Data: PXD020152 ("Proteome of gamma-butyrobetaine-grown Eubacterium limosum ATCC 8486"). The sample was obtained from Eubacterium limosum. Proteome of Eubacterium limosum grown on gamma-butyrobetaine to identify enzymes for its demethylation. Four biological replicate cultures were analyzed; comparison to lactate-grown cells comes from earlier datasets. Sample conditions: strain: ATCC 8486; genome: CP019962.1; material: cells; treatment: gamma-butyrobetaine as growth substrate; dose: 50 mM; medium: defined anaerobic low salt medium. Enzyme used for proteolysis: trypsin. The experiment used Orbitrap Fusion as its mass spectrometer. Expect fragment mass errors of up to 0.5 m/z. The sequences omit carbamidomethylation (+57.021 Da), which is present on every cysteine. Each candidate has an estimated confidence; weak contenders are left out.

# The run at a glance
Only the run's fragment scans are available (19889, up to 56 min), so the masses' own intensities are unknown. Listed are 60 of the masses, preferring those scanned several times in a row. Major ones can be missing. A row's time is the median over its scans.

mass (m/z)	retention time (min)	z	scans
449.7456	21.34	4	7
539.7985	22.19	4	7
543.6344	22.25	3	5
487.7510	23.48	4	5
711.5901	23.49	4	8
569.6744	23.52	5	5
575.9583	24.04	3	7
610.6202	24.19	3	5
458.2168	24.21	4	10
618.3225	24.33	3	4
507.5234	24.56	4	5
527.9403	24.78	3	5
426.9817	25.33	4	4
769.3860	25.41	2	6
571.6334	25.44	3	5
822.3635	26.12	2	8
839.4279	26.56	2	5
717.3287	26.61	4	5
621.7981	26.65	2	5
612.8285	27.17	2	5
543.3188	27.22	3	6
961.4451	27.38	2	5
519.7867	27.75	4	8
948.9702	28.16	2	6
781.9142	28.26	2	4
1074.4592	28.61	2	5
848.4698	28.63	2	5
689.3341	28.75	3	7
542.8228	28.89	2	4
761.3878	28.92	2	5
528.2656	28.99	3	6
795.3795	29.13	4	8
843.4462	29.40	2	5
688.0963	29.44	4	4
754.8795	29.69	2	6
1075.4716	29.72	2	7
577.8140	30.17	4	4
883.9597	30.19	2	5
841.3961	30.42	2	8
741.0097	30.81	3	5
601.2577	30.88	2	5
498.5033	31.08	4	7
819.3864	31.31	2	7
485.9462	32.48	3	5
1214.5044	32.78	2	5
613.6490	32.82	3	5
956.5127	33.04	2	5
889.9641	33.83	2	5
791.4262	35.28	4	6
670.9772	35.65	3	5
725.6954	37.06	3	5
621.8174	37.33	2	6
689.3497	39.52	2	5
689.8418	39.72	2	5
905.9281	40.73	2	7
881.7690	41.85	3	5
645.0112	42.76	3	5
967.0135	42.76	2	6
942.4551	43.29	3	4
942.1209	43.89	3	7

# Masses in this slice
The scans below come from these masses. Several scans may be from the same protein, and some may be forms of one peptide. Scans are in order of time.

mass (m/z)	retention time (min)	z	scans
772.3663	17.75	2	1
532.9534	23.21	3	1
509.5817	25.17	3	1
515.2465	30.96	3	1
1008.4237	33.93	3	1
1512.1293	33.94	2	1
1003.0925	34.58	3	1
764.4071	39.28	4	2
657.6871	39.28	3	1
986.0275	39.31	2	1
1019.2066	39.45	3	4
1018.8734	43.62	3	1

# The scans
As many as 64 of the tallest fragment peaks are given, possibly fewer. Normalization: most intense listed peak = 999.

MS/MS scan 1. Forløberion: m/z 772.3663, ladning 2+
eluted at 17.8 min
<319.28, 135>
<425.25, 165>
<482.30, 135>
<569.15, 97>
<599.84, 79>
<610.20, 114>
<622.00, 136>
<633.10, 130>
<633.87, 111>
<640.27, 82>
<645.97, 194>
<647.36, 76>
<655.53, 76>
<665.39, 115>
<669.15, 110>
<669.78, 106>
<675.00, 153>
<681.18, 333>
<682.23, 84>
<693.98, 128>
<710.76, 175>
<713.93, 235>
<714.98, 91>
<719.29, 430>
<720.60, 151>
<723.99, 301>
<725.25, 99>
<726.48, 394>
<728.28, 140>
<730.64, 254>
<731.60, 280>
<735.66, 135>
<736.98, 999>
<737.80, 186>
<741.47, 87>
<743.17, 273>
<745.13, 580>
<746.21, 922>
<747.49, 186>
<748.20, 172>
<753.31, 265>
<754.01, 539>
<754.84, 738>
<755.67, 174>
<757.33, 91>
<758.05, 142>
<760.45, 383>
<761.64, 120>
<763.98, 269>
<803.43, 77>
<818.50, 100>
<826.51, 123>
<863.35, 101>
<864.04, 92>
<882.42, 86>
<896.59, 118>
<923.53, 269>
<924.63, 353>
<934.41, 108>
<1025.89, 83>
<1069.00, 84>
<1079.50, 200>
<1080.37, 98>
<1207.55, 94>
Peaks accounted for:
425.25  y3
482.30  y4
610.20  y5
681.18  y6
923.53  y8
1079.50  y10
863.35  b8
934.41  b9
682.23  y6 13C
1080.37  y10 13C
Proposed sequence: MEGFGVELAQGSYR
Posterior probability: 90%
Source protein: Aldehyde ferredoxin oxidoreductase (B2M23_16025, A0AAC9W3R8)

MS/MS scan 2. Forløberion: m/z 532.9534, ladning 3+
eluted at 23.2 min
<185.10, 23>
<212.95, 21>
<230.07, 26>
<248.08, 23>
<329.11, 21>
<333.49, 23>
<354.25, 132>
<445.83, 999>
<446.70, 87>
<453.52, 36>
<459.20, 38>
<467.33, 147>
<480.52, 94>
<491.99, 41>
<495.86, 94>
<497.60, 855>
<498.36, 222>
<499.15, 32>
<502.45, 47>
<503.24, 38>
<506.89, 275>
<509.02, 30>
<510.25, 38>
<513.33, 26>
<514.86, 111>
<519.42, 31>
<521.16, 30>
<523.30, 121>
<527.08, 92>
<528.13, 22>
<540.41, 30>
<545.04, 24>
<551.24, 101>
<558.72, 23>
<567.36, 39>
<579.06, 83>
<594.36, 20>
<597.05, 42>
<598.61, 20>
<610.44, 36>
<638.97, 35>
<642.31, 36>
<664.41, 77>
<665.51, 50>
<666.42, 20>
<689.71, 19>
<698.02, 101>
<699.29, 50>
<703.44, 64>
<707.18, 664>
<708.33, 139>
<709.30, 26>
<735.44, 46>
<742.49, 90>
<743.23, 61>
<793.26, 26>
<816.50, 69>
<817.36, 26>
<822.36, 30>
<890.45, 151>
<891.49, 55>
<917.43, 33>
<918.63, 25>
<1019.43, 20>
Peaks accounted for:
551.24  y5
664.41  y6
793.26  y7
890.45  y8
445.83  y8²⁺
642.31  y12²⁺
742.49  y14²⁺
185.10  b2
579.06  b5
354.25  b7²⁺
467.33  b9²⁺
567.36  b11²⁺
698.02  y13-H2O²⁺
514.86  b10-H2O²⁺
707.18  y13²⁺ or b7
527.08  prec-H2O³⁺
891.49  y8 13C
Proposed sequence: LAEKHGAPELSMSVK
Posterior probability: 99%
Source protein: Aldehyde ferredoxin oxidoreductase (B2M23_16025, A0AAC9W3R8)

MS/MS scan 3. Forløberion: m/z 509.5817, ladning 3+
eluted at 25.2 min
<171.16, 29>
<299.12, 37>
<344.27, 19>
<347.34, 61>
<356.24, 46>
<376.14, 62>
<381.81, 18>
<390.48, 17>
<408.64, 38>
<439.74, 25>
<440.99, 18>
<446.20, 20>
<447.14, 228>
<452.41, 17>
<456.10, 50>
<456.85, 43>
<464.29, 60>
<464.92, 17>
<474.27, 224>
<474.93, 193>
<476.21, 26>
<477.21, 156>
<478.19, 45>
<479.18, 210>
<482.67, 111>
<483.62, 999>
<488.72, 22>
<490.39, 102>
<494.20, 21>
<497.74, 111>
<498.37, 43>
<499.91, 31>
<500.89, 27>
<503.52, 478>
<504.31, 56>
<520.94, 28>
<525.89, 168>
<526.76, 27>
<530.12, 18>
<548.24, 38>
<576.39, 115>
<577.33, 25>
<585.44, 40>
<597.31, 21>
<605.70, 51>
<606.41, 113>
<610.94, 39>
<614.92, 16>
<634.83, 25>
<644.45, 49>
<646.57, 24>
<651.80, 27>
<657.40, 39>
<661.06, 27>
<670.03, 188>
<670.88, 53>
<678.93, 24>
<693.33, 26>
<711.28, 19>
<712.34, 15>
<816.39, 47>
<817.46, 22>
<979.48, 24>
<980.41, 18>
Peaks accounted for:
376.14  y3
477.21  y4
548.24  y5
678.93  y12²⁺
171.16  b2
299.12  b3
356.24  b4
816.39  b8
979.48  b9
490.39  b9²⁺
525.89  b10²⁺
576.39  b11²⁺
693.33  y6-H2O
670.03  y12-H2O²⁺
503.52  prec-H2O³⁺
478.19  y4 13C
817.46  b8 13C
980.41  b9 13C
Proposed sequence: AVQGM(+15.99)ALEYATSNR
Posterior probability: 99%
Source protein: Aldehyde ferredoxin oxidoreductase (B2M23_16025, A0AAC9W3R8)

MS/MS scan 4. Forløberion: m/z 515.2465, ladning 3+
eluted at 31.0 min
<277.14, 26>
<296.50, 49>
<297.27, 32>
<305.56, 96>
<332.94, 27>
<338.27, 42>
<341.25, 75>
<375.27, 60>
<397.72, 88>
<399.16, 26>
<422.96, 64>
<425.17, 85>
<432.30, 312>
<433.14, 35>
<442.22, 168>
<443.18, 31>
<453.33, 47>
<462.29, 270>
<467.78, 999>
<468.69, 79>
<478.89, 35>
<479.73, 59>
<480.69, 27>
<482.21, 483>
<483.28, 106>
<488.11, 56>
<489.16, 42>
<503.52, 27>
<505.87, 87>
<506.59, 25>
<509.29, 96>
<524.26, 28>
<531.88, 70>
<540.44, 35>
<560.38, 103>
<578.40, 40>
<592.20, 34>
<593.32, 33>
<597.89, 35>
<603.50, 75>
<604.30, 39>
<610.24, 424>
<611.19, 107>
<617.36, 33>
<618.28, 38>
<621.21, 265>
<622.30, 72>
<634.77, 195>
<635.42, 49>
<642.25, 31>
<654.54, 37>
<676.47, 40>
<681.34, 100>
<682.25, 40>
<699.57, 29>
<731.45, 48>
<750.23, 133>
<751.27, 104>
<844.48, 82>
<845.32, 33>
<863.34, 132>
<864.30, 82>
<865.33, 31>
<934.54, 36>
The same neutral mass as scan 1, in a different charge state, but 13 min later. Recurring here: that scan's b8, y3, y4, y5 and y6.
Peaks accounted for:
338.27  y2
425.17  y3
482.21  y4
610.24  y5
305.56  y5²⁺
681.34  y6
397.72  y7²⁺
462.29  y8²⁺
642.25  y12²⁺
621.21  b6
750.23  b7
863.34  b8
432.30  b8²⁺
467.78  b9²⁺
560.38  b11²⁺
592.20  y5-H2O
509.29  prec-H2O³⁺
483.28  y4 13C
611.19  y5 13C
622.30  b6 13C
682.25  y6 13C
864.30  b8 13C
Proposed sequence: MEGFGVELAQGSYR
Posterior probability: 99%
Source protein: Aldehyde ferredoxin oxidoreductase (B2M23_16025, A0AAC9W3R8)

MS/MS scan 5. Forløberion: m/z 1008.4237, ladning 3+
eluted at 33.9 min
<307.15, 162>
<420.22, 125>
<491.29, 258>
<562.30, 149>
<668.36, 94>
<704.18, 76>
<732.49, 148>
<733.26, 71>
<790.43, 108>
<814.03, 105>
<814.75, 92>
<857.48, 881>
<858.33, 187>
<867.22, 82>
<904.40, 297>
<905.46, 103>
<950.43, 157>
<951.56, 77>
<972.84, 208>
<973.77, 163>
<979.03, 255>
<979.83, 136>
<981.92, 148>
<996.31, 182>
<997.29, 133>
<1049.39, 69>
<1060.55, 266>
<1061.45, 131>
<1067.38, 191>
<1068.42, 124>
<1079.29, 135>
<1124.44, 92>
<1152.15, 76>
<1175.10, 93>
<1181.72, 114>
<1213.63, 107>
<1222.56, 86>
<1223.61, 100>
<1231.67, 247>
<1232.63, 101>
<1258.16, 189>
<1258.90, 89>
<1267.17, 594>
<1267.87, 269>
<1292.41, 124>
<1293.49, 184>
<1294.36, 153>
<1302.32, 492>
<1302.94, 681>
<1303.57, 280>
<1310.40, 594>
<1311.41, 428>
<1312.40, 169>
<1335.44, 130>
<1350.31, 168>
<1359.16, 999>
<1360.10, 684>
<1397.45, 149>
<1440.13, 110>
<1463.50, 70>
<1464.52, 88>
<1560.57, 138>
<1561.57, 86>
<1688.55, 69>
Peaks accounted for:
307.15  y2
420.22  y3
491.29  y4
562.30  y5
790.43  y7
904.40  y8
1060.55  y10
1335.44  y12
668.36  y12²⁺
1463.50  y14
732.49  y14²⁺
814.03  y15²⁺
857.48  y16²⁺
950.43  y17²⁺
979.03  y18²⁺
1079.29  y20²⁺
704.18  b7
867.22  b8
996.31  b9
1067.38  b10
1124.44  b11
1310.40  b12
1397.45  b13
1560.57  b14
1688.55  b16
1175.10  b22²⁺
1231.67  b23²⁺
1267.17  b24²⁺
1302.94  b25²⁺
1359.16  b26²⁺
1049.39  b10-H2O
1292.41  b12-H2O
1222.56  b23-H2O²⁺
1258.16  b24-H2O²⁺
905.46  y8 13C
997.29  b9 13C
1061.45  y10 13C
1068.42  b10 13C
1311.41  b12 13C
1561.57  b14 13C
Proposed sequence: SM(+15.99)GEGPEYEAGWSYGADCGVNDLAAICK
Posterior probability: 99%
Source protein: Aldehyde ferredoxin oxidoreductase (B2M23_16025, A0AAC9W3R8)

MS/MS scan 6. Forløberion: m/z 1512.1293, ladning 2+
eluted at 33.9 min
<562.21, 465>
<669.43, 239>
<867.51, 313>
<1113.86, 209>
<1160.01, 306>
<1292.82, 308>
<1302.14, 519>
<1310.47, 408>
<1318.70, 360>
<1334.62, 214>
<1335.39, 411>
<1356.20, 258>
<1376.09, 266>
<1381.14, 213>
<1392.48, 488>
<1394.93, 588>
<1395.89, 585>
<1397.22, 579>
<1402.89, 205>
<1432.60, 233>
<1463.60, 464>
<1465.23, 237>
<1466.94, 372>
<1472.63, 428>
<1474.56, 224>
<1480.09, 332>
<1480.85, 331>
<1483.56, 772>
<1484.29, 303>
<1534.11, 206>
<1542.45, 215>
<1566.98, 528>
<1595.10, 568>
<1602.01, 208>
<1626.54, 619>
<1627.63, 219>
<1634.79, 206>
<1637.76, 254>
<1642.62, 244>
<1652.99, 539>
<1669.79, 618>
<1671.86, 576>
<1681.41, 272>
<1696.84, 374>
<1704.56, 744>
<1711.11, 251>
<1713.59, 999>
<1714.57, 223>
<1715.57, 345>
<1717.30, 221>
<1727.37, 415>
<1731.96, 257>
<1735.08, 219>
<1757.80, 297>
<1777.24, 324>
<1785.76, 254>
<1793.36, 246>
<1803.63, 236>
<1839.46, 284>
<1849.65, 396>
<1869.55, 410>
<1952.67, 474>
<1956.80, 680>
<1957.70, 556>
Same neutral mass as scan 5, in a different charge state and at about the same time. The peaks in common include that scan's b12, b13, y5, y12 and y14.
Peaks accounted for:
562.21  y5
1335.39  y12
1463.60  y14
1626.54  y15
1713.59  y16
1956.80  y18
1302.14  y24²⁺
1394.93  y26²⁺
1310.47  b12
1397.22  b13
1803.63  b17
1542.45  b14-H2O
1627.63  y15 13C
1714.57  y16 13C
1957.70  y18 13C
Proposed sequence: SM(+15.99)GEGPEYEAGWSYGADCGVNDLAAICK
Posterior probability: 90%
Source protein: Aldehyde ferredoxin oxidoreductase (B2M23_16025, A0AAC9W3R8)

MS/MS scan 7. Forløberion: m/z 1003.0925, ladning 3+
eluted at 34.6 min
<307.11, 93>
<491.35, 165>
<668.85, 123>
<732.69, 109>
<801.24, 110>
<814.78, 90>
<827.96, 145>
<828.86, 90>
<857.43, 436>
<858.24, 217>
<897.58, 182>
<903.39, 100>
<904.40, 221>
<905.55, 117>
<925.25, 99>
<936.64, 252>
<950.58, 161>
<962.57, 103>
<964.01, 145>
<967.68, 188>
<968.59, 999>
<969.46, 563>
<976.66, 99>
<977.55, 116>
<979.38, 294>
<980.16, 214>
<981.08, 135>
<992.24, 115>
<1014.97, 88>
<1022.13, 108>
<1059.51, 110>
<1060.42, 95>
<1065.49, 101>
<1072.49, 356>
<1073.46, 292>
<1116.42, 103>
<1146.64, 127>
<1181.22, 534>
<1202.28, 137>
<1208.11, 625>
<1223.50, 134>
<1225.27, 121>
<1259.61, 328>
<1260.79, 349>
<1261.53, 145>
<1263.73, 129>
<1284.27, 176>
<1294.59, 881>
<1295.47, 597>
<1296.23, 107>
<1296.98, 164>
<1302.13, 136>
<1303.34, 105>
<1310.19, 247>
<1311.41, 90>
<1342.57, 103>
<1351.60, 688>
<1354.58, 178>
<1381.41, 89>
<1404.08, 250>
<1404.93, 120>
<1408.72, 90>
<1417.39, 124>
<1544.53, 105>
Against scan 5, this peptide measures about 15.99 Da lighter. The peaks in common include scan 5's y2, y4, y8, y14²⁺, y16²⁺, y17²⁺ and y18²⁺. Moved by the same mass, divided by the ion's charge: scan 5's b13 to 1381.41, b14 to 1544.53, b23²⁺ to 1223.50.
Peaks accounted for:
307.11  y2
491.35  y4
904.40  y8
732.69  y14²⁺
857.43  y16²⁺
950.58  y17²⁺
979.38  y18²⁺
1225.27  y22²⁺
1302.13  y24²⁺
1381.41  b13
1544.53  b14
801.24  b15²⁺
1223.50  b23²⁺
827.96  b16-H2O²⁺
1294.59  b12 or b25²⁺
905.55  y8 13C
Proposed sequence: SMGEGPEYEAGWSYGADCGVNDLAAICK
Posterior probability: 90%
Source protein: Aldehyde ferredoxin oxidoreductase (B2M23_16025, A0AAC9W3R8)

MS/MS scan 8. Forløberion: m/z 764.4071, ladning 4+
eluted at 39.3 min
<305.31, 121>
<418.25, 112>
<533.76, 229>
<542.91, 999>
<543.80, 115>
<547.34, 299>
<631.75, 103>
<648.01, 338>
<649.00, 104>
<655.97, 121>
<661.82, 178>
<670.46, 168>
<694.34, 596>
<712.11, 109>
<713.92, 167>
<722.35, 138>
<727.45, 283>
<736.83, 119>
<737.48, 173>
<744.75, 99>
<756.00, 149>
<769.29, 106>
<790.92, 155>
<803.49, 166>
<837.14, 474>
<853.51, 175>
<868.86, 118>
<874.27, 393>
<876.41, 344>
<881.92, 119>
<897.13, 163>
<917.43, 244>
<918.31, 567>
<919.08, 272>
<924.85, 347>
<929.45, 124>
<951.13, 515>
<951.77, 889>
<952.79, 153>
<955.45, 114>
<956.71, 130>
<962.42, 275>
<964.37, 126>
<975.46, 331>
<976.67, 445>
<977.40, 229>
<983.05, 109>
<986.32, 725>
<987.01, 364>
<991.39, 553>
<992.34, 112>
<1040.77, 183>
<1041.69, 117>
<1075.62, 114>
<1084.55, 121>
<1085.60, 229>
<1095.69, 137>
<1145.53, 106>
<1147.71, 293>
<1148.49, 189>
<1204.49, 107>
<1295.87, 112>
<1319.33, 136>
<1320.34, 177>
Peaks accounted for:
305.31  y3
418.25  y4
547.34  y5
876.41  y8
975.46  y9
1145.53  y11
986.32  y19²⁺
924.85  y26³⁺
962.42  y27³⁺
1084.55  b10
542.91  b10²⁺
955.45  b18²⁺
991.39  b19²⁺
1040.77  b20²⁺
1147.71  b22²⁺
1319.33  b25²⁺
648.01  b12²⁺ or y6
1204.49  b23²⁺ or y23-H2O²⁺
Proposed sequence: GLLSEEEIGRPLPFGDAQAVVDLTELTGK
Posterior probability: 90%
Source protein: Aldehyde ferredoxin oxidoreductase (B2M23_16025, A0AAC9W3R8)

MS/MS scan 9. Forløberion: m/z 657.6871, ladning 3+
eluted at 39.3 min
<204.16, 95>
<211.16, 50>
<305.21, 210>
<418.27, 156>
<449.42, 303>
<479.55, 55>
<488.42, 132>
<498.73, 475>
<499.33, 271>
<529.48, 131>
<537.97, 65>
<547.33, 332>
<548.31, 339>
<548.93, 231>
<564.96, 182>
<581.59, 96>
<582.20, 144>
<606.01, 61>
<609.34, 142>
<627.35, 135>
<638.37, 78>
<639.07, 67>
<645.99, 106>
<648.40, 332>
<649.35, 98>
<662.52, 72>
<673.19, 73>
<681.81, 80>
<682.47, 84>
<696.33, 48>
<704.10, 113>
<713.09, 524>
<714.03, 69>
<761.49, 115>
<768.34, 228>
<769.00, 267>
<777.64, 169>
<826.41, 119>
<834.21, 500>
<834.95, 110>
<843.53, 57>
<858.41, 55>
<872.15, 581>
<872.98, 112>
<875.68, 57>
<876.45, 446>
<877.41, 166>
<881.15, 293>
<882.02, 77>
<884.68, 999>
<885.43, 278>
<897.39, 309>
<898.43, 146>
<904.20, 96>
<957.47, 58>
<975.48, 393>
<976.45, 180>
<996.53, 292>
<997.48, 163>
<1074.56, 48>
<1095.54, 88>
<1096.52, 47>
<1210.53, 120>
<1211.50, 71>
Relative to scan 8, this peptide measures about 1083.56 Da lighter. Shared peaks include scan 8's y3, y4, y5, y8 and y9. Moved by the same mass, divided by the ion's charge: scan 8's b19²⁺ to 449.42 (b9²⁺ here), b20²⁺ to 498.73 (b10²⁺ here), b22²⁺ to 606.01 (b12²⁺ here), b25²⁺ to 777.64 (b15²⁺ here).
Peaks accounted for:
204.16  y2
305.21  y3
418.27  y4
547.33  y5
648.40  y6
761.49  y7
876.45  y8
975.48  y9
488.42  y9²⁺
1074.56  y10
537.97  y10²⁺
673.19  y13²⁺
881.15  y17²⁺
211.16  b2
627.35  b6
826.41  b8
897.39  b9
449.42  b9²⁺
996.53  b10
498.73  b10²⁺
1095.54  b11
548.31  b11²⁺
1210.53  b12
606.01  b12²⁺
662.52  b13²⁺
713.09  b14²⁺
777.64  b15²⁺
834.21  b16²⁺
884.68  b17²⁺
858.41  y8-H2O
957.47  y9-H2O
872.15  y17-H2O²⁺
609.34  b6-H2O
704.10  b14-H2O²⁺
875.68  b17-H2O²⁺
904.20  b18-H2O²⁺
649.35  y6 13C
877.41  y8 13C
898.43  b9 13C
976.45  y9 13C
997.48  b10 13C
1096.52  b11 13C
1211.50  b12 13C
Proposed sequence: PLPFGDAQAVVDLTELTGK
Posterior probability: 99%
Source protein: Aldehyde ferredoxin oxidoreductase (B2M23_16025, A0AAC9W3R8)

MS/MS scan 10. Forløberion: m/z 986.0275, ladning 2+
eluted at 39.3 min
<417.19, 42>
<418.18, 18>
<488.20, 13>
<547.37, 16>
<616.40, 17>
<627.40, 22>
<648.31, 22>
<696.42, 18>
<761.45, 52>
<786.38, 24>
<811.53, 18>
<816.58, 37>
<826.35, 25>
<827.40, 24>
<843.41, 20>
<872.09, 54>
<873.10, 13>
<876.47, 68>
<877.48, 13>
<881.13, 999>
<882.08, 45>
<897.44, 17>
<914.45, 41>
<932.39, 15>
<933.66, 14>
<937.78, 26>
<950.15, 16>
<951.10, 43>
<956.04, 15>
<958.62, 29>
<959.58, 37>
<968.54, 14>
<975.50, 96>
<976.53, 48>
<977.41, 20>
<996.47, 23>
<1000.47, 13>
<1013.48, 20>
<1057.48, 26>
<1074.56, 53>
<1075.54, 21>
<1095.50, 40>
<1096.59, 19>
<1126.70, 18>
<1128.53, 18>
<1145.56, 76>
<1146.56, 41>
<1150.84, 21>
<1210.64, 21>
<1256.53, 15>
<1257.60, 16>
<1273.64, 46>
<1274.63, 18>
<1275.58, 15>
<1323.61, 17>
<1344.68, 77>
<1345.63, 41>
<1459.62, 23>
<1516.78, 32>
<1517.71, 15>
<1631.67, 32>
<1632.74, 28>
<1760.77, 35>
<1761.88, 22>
Same neutral mass as scan 9, at another charge and at about the same time. The peaks in common include that scan's b11, b12, y6, y7, y8, y9, y10 and y17²⁺.
Peaks accounted for:
648.31  y6
761.45  y7
876.47  y8
975.50  y9
1074.56  y10
1145.56  y11
1273.64  y12
1344.68  y13
1459.62  y14
1516.78  y15
1760.77  y17
881.13  y17²⁺
627.40  b6
826.35  b8
897.44  b9
996.47  b10
1095.50  b11
1210.64  b12
1323.61  b13
1057.48  y10-NH3
877.48  y8 13C
976.53  y9 13C
1075.54  y10 13C
1096.59  b11 13C
1146.56  y11 13C
1274.63  y12 13C
1345.63  y13 13C
1517.71  y15 13C
1761.88  y17 13C
Proposed sequence: PLPFGDAQAVVDLTELTGK
Posterior probability: 99%
Source protein: Aldehyde ferredoxin oxidoreductase (B2M23_16025, A0AAC9W3R8)

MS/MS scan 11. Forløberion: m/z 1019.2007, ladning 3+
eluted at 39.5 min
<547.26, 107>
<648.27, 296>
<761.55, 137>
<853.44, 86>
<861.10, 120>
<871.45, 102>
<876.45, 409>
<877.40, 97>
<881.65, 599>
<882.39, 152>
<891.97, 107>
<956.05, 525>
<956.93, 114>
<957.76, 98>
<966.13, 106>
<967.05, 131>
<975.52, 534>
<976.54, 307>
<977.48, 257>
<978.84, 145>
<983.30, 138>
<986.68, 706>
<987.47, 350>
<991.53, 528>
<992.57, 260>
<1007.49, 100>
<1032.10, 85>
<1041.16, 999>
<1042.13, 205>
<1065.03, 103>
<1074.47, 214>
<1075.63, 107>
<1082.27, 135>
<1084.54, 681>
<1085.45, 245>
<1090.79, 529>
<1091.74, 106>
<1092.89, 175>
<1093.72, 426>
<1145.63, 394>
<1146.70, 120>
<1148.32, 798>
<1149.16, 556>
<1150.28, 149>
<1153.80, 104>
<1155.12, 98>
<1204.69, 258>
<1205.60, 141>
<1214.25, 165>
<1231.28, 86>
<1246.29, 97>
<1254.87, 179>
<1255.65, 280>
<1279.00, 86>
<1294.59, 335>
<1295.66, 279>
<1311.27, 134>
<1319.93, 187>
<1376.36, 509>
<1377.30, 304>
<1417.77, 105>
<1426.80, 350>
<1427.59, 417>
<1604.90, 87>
Relative to scan 8, this peptide measures about 0.98 Da heavier. Recurring here: that scan's b10, b19²⁺, b20²⁺, y5, y8, y9, y11 and y19²⁺.
Peaks accounted for:
547.26  y5
648.27  y6
876.45  y8
975.52  y9
1074.47  y10
1145.63  y11
881.65  y17²⁺
986.68  y19²⁺
1065.03  y20²⁺
1214.25  y23²⁺
1279.00  y24²⁺
871.45  b8
1084.54  b10
1294.59  b12
956.05  b18²⁺
991.53  b19²⁺
1041.16  b20²⁺
1090.79  b21²⁺
1148.32  b22²⁺
1204.69  b23²⁺
1319.93  b25²⁺
1376.36  b26²⁺
1426.80  b27²⁺
853.44  b8-H2O
882.39  b17-H2O²⁺
1032.10  b20-H2O²⁺
1246.29  b24-H2O²⁺
1417.77  b27-H2O²⁺
761.55  y7 or b14-NH3²⁺
877.40  y8 13C
976.54  y9 13C
1075.63  y10 13C
1085.45  b10 13C
1146.70  y11 13C
1295.66  b12 13C
Proposed sequence: GLLSEEEIGRPLPFGDAQ(+0.98)AVVDLTELTGK
Posterior probability: 60%
Source protein: Aldehyde ferredoxin oxidoreductase (B2M23_16025, A0AAC9W3R8), if the peptide is right

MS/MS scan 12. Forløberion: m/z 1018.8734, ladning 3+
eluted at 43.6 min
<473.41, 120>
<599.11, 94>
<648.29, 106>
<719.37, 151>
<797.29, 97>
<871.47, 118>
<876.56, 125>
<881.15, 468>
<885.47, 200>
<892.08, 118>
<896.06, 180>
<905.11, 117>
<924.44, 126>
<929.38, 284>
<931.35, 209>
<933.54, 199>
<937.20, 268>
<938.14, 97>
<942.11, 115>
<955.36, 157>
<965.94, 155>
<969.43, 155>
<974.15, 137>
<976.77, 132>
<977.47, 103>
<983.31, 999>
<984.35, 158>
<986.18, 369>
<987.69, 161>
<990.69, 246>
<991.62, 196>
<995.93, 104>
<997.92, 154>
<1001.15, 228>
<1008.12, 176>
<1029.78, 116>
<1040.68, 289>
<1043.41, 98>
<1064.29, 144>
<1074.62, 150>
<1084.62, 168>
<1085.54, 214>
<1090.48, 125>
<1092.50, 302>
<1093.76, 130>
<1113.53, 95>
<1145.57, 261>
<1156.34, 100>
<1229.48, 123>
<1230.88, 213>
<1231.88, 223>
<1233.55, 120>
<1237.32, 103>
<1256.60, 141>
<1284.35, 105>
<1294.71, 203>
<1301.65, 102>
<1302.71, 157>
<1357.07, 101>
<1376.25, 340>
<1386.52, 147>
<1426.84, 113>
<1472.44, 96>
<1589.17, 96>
Same neutral mass as scan 8, in a different charge state, but 4 min later. Recurring here: scan 8's b10, b18²⁺, b20²⁺, y8, y11 and y19²⁺.
Peaks accounted for:
648.29  y6
876.56  y8
1074.62  y10
1145.57  y11
881.15  y17²⁺
986.18  y19²⁺
1064.29  y20²⁺
1092.50  y21²⁺
1386.52  y26²⁺
871.47  b8
1084.62  b10
1294.71  b12
955.36  b18²⁺
1040.68  b20²⁺
1090.48  b21²⁺
1256.60  y12-NH3
Proposed sequence: GLLSEEEIGRPLPFGDAQAVVDLTELTGK
Posterior probability: 90%
Source protein: Aldehyde ferredoxin oxidoreductase (B2M23_16025, A0AAC9W3R8)

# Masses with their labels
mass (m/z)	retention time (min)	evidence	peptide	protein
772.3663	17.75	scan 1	MEGFGVELAQGSYR	Aldehyde ferredoxin oxidoreductase (A0AAC9W3R8)
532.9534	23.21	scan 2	LAEKHGAPELSMSVK	Aldehyde ferredoxin oxidoreductase (A0AAC9W3R8)
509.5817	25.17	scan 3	AVQGM(+15.99)ALEYATSNR	Aldehyde ferredoxin oxidoreductase (A0AAC9W3R8)
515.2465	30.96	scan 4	MEGFGVELAQGSYR	Aldehyde ferredoxin oxidoreductase (A0AAC9W3R8)
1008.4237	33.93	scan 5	SM(+15.99)GEGPEYEAGWSYGADCGVNDLAAICK	Aldehyde ferredoxin oxidoreductase (A0AAC9W3R8)
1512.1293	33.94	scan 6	SM(+15.99)GEGPEYEAGWSYGADCGVNDLAAICK	Aldehyde ferredoxin oxidoreductase (A0AAC9W3R8)
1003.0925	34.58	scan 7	SMGEGPEYEAGWSYGADCGVNDLAAICK	Aldehyde ferredoxin oxidoreductase (A0AAC9W3R8)
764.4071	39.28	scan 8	GLLSEEEIGRPLPFGDAQAVVDLTELTGK	Aldehyde ferredoxin oxidoreductase (A0AAC9W3R8)
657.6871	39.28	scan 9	PLPFGDAQAVVDLTELTGK	Aldehyde ferredoxin oxidoreductase (A0AAC9W3R8)
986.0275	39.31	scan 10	PLPFGDAQAVVDLTELTGK	Aldehyde ferredoxin oxidoreductase (A0AAC9W3R8)
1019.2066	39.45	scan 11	GLLSEEEIGRPLPFGDAQ(+0.98)AVVDLTELTGK (uncertain)	Aldehyde ferredoxin oxidoreductase (A0AAC9W3R8), if the peptide is right
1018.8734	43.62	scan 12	GLLSEEEIGRPLPFGDAQAVVDLTELTGK	Aldehyde ferredoxin oxidoreductase (A0AAC9W3R8)

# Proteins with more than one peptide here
- Scans 1, 2, 3, 4, 5, 6, 7, 8, 9, 10 and 12: 6 peptides of Aldehyde ferredoxin oxidoreductase (B2M23_16025, A0AAC9W3R8). These scans cover residues 308-335, 364-421 and 432-445 of its 598 residues. Scan 11 may belong here too.